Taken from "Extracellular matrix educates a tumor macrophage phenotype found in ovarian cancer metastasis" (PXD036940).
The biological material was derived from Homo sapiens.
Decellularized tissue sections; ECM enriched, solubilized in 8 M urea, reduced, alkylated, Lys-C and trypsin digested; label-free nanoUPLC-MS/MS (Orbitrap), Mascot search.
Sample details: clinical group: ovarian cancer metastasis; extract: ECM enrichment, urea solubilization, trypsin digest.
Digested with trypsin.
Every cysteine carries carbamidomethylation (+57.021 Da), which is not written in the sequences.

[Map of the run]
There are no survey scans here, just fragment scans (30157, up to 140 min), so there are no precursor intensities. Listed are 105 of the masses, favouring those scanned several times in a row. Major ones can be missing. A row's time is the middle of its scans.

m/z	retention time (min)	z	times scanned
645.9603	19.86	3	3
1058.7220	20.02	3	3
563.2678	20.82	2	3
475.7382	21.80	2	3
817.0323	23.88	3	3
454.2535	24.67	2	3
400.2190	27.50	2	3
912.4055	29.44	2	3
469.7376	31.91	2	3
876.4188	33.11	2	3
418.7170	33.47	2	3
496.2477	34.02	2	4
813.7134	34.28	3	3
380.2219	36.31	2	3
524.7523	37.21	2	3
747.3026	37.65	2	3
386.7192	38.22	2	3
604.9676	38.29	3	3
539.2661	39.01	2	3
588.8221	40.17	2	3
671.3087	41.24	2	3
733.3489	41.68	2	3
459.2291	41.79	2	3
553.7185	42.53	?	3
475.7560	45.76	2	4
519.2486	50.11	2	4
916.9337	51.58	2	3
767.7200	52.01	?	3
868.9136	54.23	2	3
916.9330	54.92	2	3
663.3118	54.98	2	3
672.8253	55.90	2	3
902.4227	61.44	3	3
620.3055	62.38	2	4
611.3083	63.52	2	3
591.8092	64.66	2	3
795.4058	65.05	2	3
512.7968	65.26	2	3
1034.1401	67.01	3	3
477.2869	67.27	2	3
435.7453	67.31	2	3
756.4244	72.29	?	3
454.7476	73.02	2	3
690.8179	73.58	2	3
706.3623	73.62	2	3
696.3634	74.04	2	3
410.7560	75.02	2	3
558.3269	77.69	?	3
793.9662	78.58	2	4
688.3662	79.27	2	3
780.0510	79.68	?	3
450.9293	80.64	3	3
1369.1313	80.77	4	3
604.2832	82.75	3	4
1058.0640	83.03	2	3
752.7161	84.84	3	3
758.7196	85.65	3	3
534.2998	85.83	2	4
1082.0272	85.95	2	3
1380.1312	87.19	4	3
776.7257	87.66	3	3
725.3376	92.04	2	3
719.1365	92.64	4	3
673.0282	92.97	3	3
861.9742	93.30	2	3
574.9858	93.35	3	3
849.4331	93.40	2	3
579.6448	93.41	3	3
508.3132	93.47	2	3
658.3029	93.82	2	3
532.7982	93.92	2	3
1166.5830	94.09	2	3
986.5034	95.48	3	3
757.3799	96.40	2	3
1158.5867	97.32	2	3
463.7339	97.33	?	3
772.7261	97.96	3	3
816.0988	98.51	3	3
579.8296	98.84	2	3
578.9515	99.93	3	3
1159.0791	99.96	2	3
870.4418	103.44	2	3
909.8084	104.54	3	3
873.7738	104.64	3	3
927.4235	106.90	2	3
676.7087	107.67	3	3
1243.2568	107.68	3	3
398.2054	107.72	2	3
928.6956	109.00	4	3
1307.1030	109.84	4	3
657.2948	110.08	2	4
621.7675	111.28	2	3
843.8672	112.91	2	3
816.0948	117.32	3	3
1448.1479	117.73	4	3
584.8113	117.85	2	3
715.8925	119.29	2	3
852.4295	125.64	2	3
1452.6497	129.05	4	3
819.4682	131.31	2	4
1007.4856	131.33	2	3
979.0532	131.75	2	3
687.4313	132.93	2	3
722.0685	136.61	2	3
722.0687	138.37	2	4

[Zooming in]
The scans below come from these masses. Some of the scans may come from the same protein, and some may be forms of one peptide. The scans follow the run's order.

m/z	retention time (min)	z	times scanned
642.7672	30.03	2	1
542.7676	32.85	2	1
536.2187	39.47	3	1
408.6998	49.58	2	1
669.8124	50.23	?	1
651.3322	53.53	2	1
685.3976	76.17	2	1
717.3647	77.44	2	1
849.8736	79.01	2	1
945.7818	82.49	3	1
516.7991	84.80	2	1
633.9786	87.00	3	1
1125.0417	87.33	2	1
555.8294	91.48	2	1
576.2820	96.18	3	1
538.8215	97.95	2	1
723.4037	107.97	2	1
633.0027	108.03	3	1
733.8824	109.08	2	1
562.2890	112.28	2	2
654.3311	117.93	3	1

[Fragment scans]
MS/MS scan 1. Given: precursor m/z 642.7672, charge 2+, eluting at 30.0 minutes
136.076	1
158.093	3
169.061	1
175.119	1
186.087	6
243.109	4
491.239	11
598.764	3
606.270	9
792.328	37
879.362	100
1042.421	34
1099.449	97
Best hit: NAGYSGEDCGVR - near certain, 99%
Source protein: Tenascin-X (TNXB, P22105)
What each peak is:
| m/z | ion |
|---|---|
| 175.119 | y1+ |
| 491.239 | y4+ |
| 606.270 | y5+ |
| 792.328 | y7+ |
| 879.362 | y8+ |
| 1042.421 | y9+ |
| 1099.449 | y10+ |
| 186.087 | b2+ |
| 243.109 | b3+ |
| 169.061 | b2-NH3+ |
| 158.093 | a2+ |
| 136.076 | immonium Y |

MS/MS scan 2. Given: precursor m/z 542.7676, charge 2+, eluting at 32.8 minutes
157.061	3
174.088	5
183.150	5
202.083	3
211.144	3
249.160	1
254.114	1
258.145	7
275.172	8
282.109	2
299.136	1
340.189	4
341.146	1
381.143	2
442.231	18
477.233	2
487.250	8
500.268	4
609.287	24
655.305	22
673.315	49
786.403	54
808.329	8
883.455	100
Best hit: NSPLEGPDQK - near certain, 99%
Source protein: Acyl-coenzyme A thioesterase 1 (ACOT1, Q86TX2) (or a close relative)
What each peak is:
| m/z | ion |
|---|---|
| 275.172 | y2+ |
| 487.250 | y4+ |
| 673.315 | y6+ |
| 786.403 | y7+ |
| 883.455 | y8+ |
| 442.231 | y8++ |
| 202.083 | b2+ |
| 299.136 | b3+ |
| 258.145 | y2-NH3+ |
| 655.305 | y6-H2O+ |
| 477.233 | y9-NH3++ |
| 282.109 | b3-NH3+ |
| 174.088 | a2+ |
| 183.150 | int(PL-CO) |
| 211.144 | int(PL) |
| 340.189 | int(PLE) |
| 341.146 | int(PDQ) |
| 609.287 | int(PLEGPD) |

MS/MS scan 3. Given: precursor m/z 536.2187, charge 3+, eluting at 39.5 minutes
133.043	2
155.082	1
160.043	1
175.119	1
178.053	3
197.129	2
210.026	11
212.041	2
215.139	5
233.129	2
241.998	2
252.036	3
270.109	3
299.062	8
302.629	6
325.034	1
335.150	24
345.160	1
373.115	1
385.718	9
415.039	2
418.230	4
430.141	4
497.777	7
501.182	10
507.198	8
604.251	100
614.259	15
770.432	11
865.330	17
Best hit: GPDCAIQTCPGDCR - near certain, 99%
Source protein: Tenascin-X (TNXB, P22105)
What each peak is:
| m/z | ion |
|---|---|
| 175.119 | y1+ |
| 335.150 | y2+ |
| 507.198 | y4+ |
| 604.251 | y5+ |
| 302.629 | y5++ |
| 865.330 | y7+ |
| 155.082 | b2+ |
| 270.109 | b3+ |
| 430.141 | b4+ |
| 614.259 | b6+ |
| 345.160 | int(CAI) |
| 133.043 | immonium C(cam) |

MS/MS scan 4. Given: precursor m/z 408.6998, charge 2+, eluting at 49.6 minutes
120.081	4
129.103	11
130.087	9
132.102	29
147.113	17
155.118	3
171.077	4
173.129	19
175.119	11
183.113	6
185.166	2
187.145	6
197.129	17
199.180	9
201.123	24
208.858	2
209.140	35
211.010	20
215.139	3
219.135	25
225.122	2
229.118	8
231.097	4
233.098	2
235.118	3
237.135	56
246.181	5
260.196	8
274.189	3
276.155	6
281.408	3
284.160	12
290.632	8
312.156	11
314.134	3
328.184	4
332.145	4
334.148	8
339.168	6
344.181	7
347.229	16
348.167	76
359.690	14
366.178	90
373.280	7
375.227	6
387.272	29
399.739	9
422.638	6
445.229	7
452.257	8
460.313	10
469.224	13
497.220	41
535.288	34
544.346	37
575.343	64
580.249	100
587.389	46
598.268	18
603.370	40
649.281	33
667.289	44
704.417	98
Best hit: HVEMTSL - very likely, 95%
Source protein: Collagen alpha-1(XIV) chain (COL14A1, Q05707)
What each peak is:
| m/z | ion |
|---|---|
| 132.102 | y1+ |
| 219.135 | y2+ |
| 237.135 | b2+ |
| 366.178 | b3+ |
| 497.220 | b4+ |
| 598.268 | b5+ |
| 201.123 | y2-H2O+ |
| 348.167 | b3-H2O+ |
| 290.632 | b5-H2O++ |
| 667.289 | b6-H2O+ |
| 334.148 | b6-H2O++ |
| 209.140 | a2+ |
| 469.224 | a4+ |
| 229.118 | int(VE) |
| 233.098 | int(MT) |

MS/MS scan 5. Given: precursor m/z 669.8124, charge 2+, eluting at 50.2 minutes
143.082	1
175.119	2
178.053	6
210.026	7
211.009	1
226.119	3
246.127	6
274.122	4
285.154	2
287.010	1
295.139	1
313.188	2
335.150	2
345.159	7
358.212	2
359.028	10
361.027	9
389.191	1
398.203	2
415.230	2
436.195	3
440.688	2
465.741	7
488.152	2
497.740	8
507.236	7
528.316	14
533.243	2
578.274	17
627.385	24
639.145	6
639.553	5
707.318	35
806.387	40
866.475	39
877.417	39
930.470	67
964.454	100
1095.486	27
Best hit: AATMSAVEAATCR - near certain, 99%
Source protein: Pyrroline-5-carboxylate reductase 3 (PYCR3, Q53H96)
What each peak is:
| m/z | ion |
|---|---|
| 175.119 | y1+ |
| 335.150 | y2+ |
| 436.195 | y3+ |
| 507.236 | y4+ |
| 578.274 | y5+ |
| 707.318 | y6+ |
| 806.387 | y7+ |
| 877.417 | y8+ |
| 964.454 | y9+ |
| 1095.486 | y10+ |
| 143.082 | b2+ |
| 533.243 | b6+ |
| 345.159 | y6-H2O++ |
| 226.119 | b3-H2O+ |

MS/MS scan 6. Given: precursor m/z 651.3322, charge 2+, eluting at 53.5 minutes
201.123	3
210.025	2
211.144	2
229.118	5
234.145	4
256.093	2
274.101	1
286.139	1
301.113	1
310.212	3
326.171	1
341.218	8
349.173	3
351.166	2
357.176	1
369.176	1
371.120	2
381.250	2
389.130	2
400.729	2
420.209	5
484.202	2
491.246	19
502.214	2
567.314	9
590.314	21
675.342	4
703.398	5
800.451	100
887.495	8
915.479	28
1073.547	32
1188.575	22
Best hit: LN(deam)GTDPIVAADSK - near certain, 99%
Source protein: Prolow-density lipoprotein receptor-related protein 1 (LRP1, Q07954)
What each peak is:
| m/z | ion |
|---|---|
| 234.145 | y2+ |
| 349.173 | y3+ |
| 420.209 | y4+ |
| 491.246 | y5+ |
| 590.314 | y6+ |
| 703.398 | y7+ |
| 800.451 | y8+ |
| 400.729 | y8++ |
| 915.479 | y9+ |
| 1073.547 | y11+ |
| 1188.575 | y12+ |
| 229.118 | b2+ |
| 286.139 | b3+ |
| 502.214 | b5+ |
| 369.176 | b4-H2O+ |
| 484.202 | b5-H2O+ |
| 201.123 | a2+ |
| 211.144 | int(PI) |
| 256.093 | int(N(deam)GT-H2O) |
| 274.101 | int(N(deam)GT) |
| 310.212 | int(PIV) |
| 326.171 | int(DPI) |
| 357.176 | int(VAAD) |
| 381.250 | int(PIVA) |
| 389.130 | int(N(deam)GTD) |
| 567.314 | int(PIVAAD) |

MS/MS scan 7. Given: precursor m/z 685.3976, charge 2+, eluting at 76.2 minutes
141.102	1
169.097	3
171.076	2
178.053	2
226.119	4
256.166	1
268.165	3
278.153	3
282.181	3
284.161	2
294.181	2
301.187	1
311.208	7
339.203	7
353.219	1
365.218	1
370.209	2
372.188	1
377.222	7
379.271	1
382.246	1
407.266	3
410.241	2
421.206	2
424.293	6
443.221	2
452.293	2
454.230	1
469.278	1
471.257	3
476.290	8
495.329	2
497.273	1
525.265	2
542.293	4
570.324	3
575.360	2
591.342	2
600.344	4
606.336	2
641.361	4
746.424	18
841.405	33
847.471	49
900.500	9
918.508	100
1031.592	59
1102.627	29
Best hit: LGPALATGNVVVMK - near certain, 99%
Source protein: Aldehyde dehydrogenase, mitochondrial (ALDH2, P05091)
What each peak is:
| m/z | ion |
|---|---|
| 278.153 | y2+ |
| 377.222 | y3+ |
| 476.290 | y4+ |
| 575.360 | y5+ |
| 746.424 | y7+ |
| 847.471 | y8+ |
| 918.508 | y9+ |
| 1031.592 | y10+ |
| 1102.627 | y11+ |
| 600.344 | y12++ |
| 268.165 | b3+ |
| 339.203 | b4+ |
| 900.500 | y9-H2O+ |
| 591.342 | y12-H2O++ |
| 311.208 | a4+ |
| 141.102 | int(PA-CO) |
| 169.097 | int(PA) |
| 226.119 | int(GPA) |
| 256.166 | int(ALA) |
| 282.181 | int(PAL) |
| 353.219 | int(PALA) |
| 370.209 | int(GNVV) |
| 372.188 | int(TGNV) |

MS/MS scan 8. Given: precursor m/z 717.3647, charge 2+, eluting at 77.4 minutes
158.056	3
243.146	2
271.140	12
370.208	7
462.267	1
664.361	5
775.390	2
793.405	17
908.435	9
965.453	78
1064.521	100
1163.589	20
Best hit: (carb)-NLVVGDETTSSLR - very likely, 85%
Source protein: Collagen alpha-1(XIV) chain (COL14A1, Q05707)
What each peak is:
| m/z | ion |
|---|---|
| 462.267 | y4+ |
| 664.361 | y6+ |
| 793.405 | y7+ |
| 908.435 | y8+ |
| 965.453 | y9+ |
| 1064.521 | y10+ |
| 1163.589 | y11+ |
| 158.056 | b1+ |
| 271.140 | b2+ |
| 370.208 | b3+ |
| 775.390 | y7-H2O+ |
| 243.146 | a2+ |

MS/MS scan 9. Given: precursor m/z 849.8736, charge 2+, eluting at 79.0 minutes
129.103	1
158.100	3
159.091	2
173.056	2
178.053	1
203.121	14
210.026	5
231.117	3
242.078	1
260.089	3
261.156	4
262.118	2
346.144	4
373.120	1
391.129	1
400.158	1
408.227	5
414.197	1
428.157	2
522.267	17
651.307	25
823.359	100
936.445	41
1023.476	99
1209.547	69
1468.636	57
Best hit: MVDGSWSIGDENFNK - near certain, 99%
Source protein: Collagen alpha-1(XIV) chain (COL14A1, Q05707)
What each peak is:
| m/z | ion |
|---|---|
| 261.156 | y2+ |
| 408.227 | y3+ |
| 522.267 | y4+ |
| 651.307 | y5+ |
| 823.359 | y7+ |
| 936.445 | y8+ |
| 1023.476 | y9+ |
| 1209.547 | y10+ |
| 1468.636 | y13+ |
| 231.117 | b2+ |
| 346.144 | b3+ |
| 129.103 | y1-H2O+ |
| 203.121 | a2+ |
| 173.056 | int(DG) |
| 242.078 | int(DGS-H2O) |
| 260.089 | int(DGS) |
| 262.118 | int(NF) |
| 159.091 | immonium W |

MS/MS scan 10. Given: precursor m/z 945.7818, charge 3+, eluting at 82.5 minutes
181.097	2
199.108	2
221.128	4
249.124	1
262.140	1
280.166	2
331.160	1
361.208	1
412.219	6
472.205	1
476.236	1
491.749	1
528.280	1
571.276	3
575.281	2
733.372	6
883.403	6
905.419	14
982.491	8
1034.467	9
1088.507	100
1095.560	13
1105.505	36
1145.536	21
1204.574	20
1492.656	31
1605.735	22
Best hit: TFPTVNPSTGEVICQVAEGDKEDVDK - near certain, 99%
Source protein: Aldehyde dehydrogenase, mitochondrial (ALDH2, P05091)
What each peak is:
| m/z | ion |
|---|---|
| 262.140 | y2+ |
| 361.208 | y3+ |
| 476.236 | y4+ |
| 733.372 | y6+ |
| 905.419 | y8+ |
| 1034.467 | y9+ |
| 1105.505 | y10+ |
| 1204.574 | y11+ |
| 1492.656 | y13+ |
| 1605.735 | y14+ |
| 1088.507 | y20++ |
| 1145.536 | y21++ |
| 249.124 | b2+ |
| 528.280 | b5-H2O+ |
| 221.128 | a2+ |
| 181.097 | int(PT-H2O) |
| 199.108 | int(PT) |
| 412.219 | int(PTVN) |
| 472.205 | int(PSTGE) |
| 571.276 | int(PSTGEV) |

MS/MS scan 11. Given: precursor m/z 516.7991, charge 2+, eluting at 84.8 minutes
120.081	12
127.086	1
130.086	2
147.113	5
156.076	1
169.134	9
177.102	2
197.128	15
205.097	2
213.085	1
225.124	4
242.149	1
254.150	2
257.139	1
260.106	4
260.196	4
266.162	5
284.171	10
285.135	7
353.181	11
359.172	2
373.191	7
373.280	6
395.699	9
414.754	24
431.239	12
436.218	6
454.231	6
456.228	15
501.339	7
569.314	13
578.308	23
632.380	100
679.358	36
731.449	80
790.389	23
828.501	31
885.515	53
Best hit: FGPVMQILK - near certain, 99%
Source protein: Aldehyde dehydrogenase, mitochondrial (ALDH2, P05091)
What each peak is:
| m/z | ion |
|---|---|
| 147.113 | y1+ |
| 260.196 | y2+ |
| 373.280 | y3+ |
| 501.339 | y4+ |
| 632.380 | y5+ |
| 731.449 | y6+ |
| 828.501 | y7+ |
| 414.754 | y7++ |
| 885.515 | y8+ |
| 205.097 | b2+ |
| 130.086 | y1-NH3+ |
| 177.102 | a2+ |
| 169.134 | int(PV-CO) |
| 197.128 | int(PV) |
| 242.149 | int(QI) |
| 254.150 | int(GPV) |
| 260.106 | int(MQ) |
| 359.172 | int(VMQ) |
| 373.191 | int(MQI) |
| 456.228 | int(PVMQ) |
| 569.314 | int(PVMQI) |
| 120.081 | immonium F |

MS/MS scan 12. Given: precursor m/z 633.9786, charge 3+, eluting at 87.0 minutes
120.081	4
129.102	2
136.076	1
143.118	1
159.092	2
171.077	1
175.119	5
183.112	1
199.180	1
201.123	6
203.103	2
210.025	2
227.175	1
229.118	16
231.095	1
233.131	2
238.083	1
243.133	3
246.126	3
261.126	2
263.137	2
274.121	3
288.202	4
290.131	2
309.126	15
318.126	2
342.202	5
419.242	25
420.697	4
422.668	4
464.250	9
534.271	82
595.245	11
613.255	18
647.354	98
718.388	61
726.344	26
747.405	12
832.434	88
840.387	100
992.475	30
Best hit: SGTHTEINLDNAIDMIR - near certain, 99%
Source protein: NAD(P) transhydrogenase, mitochondrial (NNT, Q13423)
What each peak is:
| m/z | ion |
|---|---|
| 175.119 | y1+ |
| 288.202 | y2+ |
| 419.242 | y3+ |
| 534.271 | y4+ |
| 647.354 | y5+ |
| 718.388 | y6+ |
| 832.434 | y7+ |
| 613.255 | b6+ |
| 726.344 | b7+ |
| 840.387 | b8+ |
| 420.697 | b8++ |
| 595.245 | b6-H2O+ |
| 201.123 | int(LD-CO) |
| 203.103 | int(TE-CO) |
| 229.118 | int(LD) |
| 231.095 | int(TE) |
| 243.133 | int(EI) |

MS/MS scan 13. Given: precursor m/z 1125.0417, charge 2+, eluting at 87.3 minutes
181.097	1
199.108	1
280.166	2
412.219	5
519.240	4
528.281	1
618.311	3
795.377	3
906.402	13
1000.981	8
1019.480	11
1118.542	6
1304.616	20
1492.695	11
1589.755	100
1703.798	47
Relative to scan 10, the neutral mass is about 586.25 Da lighter. Moved by the same mass, divided by the ion's charge: scan 10's y10+ to 519.240 (y5+ here), y11+ to 618.311 (y6+ here), y13+ to 906.402 (y8+ here), y14+ to 1019.480 (y9+ here), y20++ to 795.377 (y15++ here).
Best hit: TFPTVNPSTGEVICQVAEGDK - near certain, 99%
Source protein: Aldehyde dehydrogenase, mitochondrial (ALDH2, P05091)
What each peak is:
| m/z | ion |
|---|---|
| 519.240 | y5+ |
| 618.311 | y6+ |
| 906.402 | y8+ |
| 1019.480 | y9+ |
| 1118.542 | y10+ |
| 1304.616 | y12+ |
| 1492.695 | y14+ |
| 1589.755 | y15+ |
| 795.377 | y15++ |
| 1703.798 | y16+ |
| 1000.981 | y19++ |
| 528.281 | b5-H2O+ |
| 181.097 | int(PT-H2O) |
| 199.108 | int(PT) |
| 412.219 | int(PTVN) |

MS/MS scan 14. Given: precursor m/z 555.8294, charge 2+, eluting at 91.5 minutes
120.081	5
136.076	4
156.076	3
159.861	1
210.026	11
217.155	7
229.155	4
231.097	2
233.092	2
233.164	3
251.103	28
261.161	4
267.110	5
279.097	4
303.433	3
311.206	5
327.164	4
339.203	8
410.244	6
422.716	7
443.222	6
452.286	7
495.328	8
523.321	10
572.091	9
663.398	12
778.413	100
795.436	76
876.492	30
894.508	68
Best hit: LGPALATGNVVV - likely, 80%
Source protein: Aldehyde dehydrogenase, mitochondrial (ALDH2, P05091), if the peptide is right
What each peak is:
| m/z | ion |
|---|---|
| 217.155 | y2+ |
| 339.203 | b4+ |
| 452.286 | b5+ |
| 523.321 | b6+ |
| 795.436 | b9+ |
| 894.508 | b10+ |
| 778.413 | b9-NH3+ |
| 876.492 | b10-H2O+ |
| 311.206 | a4+ |
| 495.328 | a6+ |

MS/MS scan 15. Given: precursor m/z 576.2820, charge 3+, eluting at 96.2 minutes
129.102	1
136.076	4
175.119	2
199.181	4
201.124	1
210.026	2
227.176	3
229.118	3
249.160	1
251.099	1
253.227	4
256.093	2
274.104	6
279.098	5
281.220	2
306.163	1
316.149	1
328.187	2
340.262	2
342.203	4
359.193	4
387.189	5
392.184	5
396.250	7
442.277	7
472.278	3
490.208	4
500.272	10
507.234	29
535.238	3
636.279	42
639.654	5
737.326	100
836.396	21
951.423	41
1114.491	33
Best hit: ASDLLLYDVTENSMR - near certain, 99%
Source protein: Collagen alpha-1(XIV) chain (COL14A1, Q05707)
What each peak is:
| m/z | ion |
|---|---|
| 175.119 | y1+ |
| 306.163 | y2+ |
| 507.234 | y4+ |
| 636.279 | y5+ |
| 737.326 | y6+ |
| 836.396 | y7+ |
| 951.423 | y8+ |
| 1114.491 | y9+ |
| 274.104 | b3+ |
| 387.189 | b4+ |
| 500.272 | b5+ |
| 490.208 | y4-NH3+ |
| 256.093 | b3-H2O+ |
| 359.193 | a4+ |
| 472.278 | a5+ |
| 199.181 | int(LL-CO) |
| 201.124 | int(VT) |
| 227.176 | int(LL) |
| 229.118 | int(DL) |
| 279.098 | int(YD) |
| 316.149 | int(SDL) |
| 340.262 | int(LLL) |
| 342.203 | int(DLL) |
| 392.184 | int(LYD) |
| 136.076 | immonium Y |

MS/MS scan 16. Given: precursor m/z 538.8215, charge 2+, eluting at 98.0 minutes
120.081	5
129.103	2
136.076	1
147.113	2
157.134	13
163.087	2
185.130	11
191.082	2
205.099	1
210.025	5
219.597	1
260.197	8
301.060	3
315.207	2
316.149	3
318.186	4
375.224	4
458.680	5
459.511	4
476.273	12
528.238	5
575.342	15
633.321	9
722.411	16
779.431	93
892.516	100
Best hit: ALLGFVTDLK - near certain, 99%
Source protein: Plasma membrane calcium-transporting ATPase 4 (ATP2B4, P23634)
What each peak is:
| m/z | ion |
|---|---|
| 147.113 | y1+ |
| 260.197 | y2+ |
| 375.224 | y3+ |
| 476.273 | y4+ |
| 575.342 | y5+ |
| 722.411 | y6+ |
| 779.431 | y7+ |
| 892.516 | y8+ |
| 185.130 | b2+ |
| 129.103 | y1-H2O+ |
| 157.134 | a2+ |
| 205.099 | int(GF) |
| 316.149 | int(VTD) |
| 120.081 | immonium F |

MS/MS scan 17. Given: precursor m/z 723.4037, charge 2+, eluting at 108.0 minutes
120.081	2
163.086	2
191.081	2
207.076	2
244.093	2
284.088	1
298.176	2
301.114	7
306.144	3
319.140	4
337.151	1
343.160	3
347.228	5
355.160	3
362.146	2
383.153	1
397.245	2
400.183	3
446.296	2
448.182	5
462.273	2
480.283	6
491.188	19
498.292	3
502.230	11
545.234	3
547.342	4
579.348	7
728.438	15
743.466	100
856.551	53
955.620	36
Best hit: (carb)-FGNEVIPVTVTVK - very likely, 90%
Source protein: Acetyl-CoA acetyltransferase, mitochondrial (ACAT1, P24752)
What each peak is:
| m/z | ion |
|---|---|
| 347.228 | y3+ |
| 446.296 | y4+ |
| 547.342 | y5+ |
| 743.466 | y7+ |
| 856.551 | y8+ |
| 955.620 | y9+ |
| 191.081 | b1+ |
| 362.146 | b3+ |
| 491.188 | b4+ |
| 163.086 | a1+ |
| 244.093 | int(NE) |
| 298.176 | int(PVT) |
| 301.114 | int(GNE) |
| 343.160 | int(NEV) |
| 397.245 | int(PVTV) |
| 400.183 | int(GNEV) |
| 498.292 | int(PVTVT) |
| 120.081 | immonium F |

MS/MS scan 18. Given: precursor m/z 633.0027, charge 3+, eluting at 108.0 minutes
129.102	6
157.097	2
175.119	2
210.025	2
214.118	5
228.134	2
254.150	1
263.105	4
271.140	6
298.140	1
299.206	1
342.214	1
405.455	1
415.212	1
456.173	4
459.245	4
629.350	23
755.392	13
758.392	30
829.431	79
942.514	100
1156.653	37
Best hit: (carb)-IGGVQQDTILAEGLHFR - very likely, 85%
Source protein: Prohibitin-2 (PHB2, Q99623)
What each peak is:
| m/z | ion |
|---|---|
| 175.119 | y1+ |
| 459.245 | y3+ |
| 629.350 | y5+ |
| 758.392 | y6+ |
| 829.431 | y7+ |
| 942.514 | y8+ |
| 1156.653 | y10+ |
| 157.097 | b1+ |
| 214.118 | b2+ |
| 271.140 | b3+ |
| 755.392 | y13-H2O++ |
| 129.102 | a1+ |
| 228.134 | int(VQ) |

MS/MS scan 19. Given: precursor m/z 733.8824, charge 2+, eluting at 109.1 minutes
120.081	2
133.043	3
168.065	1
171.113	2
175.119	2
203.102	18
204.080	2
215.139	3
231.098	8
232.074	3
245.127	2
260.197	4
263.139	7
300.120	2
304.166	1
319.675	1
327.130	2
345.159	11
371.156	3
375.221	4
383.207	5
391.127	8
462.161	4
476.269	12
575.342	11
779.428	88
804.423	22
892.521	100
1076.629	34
Compared with scan 16, the neutral mass is about 390.12 Da heavier. Recurring here: scan 16's y2+, y3+, y4+, y5+, y7+ and y8+.
Best hit: TECALLGFVTDLK - near certain, 99%
Source protein: Plasma membrane calcium-transporting ATPase 4 (ATP2B4, P23634)
What each peak is:
| m/z | ion |
|---|---|
| 260.197 | y2+ |
| 375.221 | y3+ |
| 476.269 | y4+ |
| 575.342 | y5+ |
| 779.428 | y7+ |
| 892.521 | y8+ |
| 1076.629 | y10+ |
| 231.098 | b2+ |
| 391.127 | b3+ |
| 462.161 | b4+ |
| 203.102 | a2+ |
| 171.113 | int(LG) |
| 204.080 | int(CA-CO) |
| 232.074 | int(CA) |
| 304.166 | int(GFV) |
| 345.159 | int(CAL) |
| 120.081 | immonium F |
| 133.043 | immonium C(cam) |

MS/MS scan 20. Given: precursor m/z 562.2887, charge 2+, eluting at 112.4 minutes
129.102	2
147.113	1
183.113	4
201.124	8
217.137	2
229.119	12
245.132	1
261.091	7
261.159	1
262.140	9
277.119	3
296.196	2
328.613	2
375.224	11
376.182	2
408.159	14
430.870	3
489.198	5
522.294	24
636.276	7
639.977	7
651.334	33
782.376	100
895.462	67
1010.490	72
Best hit: LDIMEFLDK - near certain, 99%
Source protein: [Pyruvate dehydrogenase (acetyl-transferring)] kinase isozyme 2, mitochondrial (PDK2, Q15119)
What each peak is:
| m/z | ion |
|---|---|
| 147.113 | y1+ |
| 262.140 | y2+ |
| 375.224 | y3+ |
| 522.294 | y4+ |
| 651.334 | y5+ |
| 782.376 | y6+ |
| 895.462 | y7+ |
| 1010.490 | y8+ |
| 229.119 | b2+ |
| 129.102 | y1-H2O+ |
| 201.124 | a2+ |
| 217.137 | int(IM-CO) |
| 245.132 | int(IM) |
| 261.091 | int(ME) |
| 261.159 | int(FL) |
| 277.119 | int(EF) |
| 408.159 | int(MEF) |
| 489.198 | int(DIME) |

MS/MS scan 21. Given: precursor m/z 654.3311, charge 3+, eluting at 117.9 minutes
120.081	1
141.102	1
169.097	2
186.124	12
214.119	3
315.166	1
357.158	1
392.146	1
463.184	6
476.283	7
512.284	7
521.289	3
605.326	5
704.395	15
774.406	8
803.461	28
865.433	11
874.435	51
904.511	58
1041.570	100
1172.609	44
Best hit: NVAEFDLMHTVVESLTR - near certain, 99%
Source protein: Collagen alpha-1(XIV) chain (COL14A1, Q05707)
What each peak is:
| m/z | ion |
|---|---|
| 476.283 | y4+ |
| 605.326 | y5+ |
| 704.395 | y6+ |
| 803.461 | y7+ |
| 904.511 | y8+ |
| 1041.570 | y9+ |
| 521.289 | y9++ |
| 1172.609 | y10+ |
| 774.406 | y13++ |
| 874.435 | y15++ |
| 214.119 | b2+ |
| 512.284 | y9-H2O++ |
| 865.433 | y15-H2O++ |
| 186.124 | a2+ |
| 392.146 | int(EFD) |
| 463.184 | int(AEFD) |
| 120.081 | immonium F |

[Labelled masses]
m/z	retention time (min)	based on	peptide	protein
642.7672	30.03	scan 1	NAGYSGEDCGVR	TNXB
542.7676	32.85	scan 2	NSPLEGPDQK	ACOT1 (or a close relative)
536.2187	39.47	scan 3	GPDCAIQTCPGDCR	TNXB
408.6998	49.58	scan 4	HVEMTSL	COL14A1
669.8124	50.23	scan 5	AATMSAVEAATCR	PYCR3
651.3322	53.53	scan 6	LN(deam)GTDPIVAADSK	LRP1
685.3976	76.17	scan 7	LGPALATGNVVVMK	ALDH2
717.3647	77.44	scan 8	(carb)-NLVVGDETTSSLR	COL14A1
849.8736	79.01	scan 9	MVDGSWSIGDENFNK	COL14A1
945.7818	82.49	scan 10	TFPTVNPSTGEVICQVAEGDKEDVDK	ALDH2
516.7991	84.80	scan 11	FGPVMQILK	ALDH2
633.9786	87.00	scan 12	SGTHTEINLDNAIDMIR	NNT
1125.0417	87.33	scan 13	TFPTVNPSTGEVICQVAEGDK	ALDH2
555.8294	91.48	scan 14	LGPALATGNVVV (uncertain)	ALDH2, if the peptide is right
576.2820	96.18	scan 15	ASDLLLYDVTENSMR	COL14A1
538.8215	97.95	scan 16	ALLGFVTDLK	ATP2B4
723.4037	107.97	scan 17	(carb)-FGNEVIPVTVTVK	ACAT1
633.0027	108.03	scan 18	(carb)-IGGVQQDTILAEGLHFR	PHB2
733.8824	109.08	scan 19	TECALLGFVTDLK	ATP2B4
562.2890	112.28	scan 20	LDIMEFLDK	PDK2
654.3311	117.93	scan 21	NVAEFDLMHTVVESLTR	COL14A1

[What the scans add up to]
- Scans 1 and 3: 2 peptides of Tenascin-X (TNXB, P22105). These scans cover residues 453-464 and 711-724 of its 4244 residues.
- Scans 4, 8, 9, 15 and 21: 5 peptides of Collagen alpha-1(XIV) chain (COL14A1, Q05707). These scans cover residues 316-332, 446-460, 740-752, 929-935 and 1036-1050 of its 1796 residues.
- Scans 7, 10, 11 and 13: 4 peptides of Aldehyde dehydrogenase, mitochondrial (ALDH2, P05091). These scans cover residues 53-78, 196-209 and 418-426 of its 517 residues. Scan 14 may belong here too.
- Scans 16 and 19: 2 peptides of Plasma membrane calcium-transporting ATPase 4 (ATP2B4, P23634). These scans cover residues 535-547 of its 1241 residues.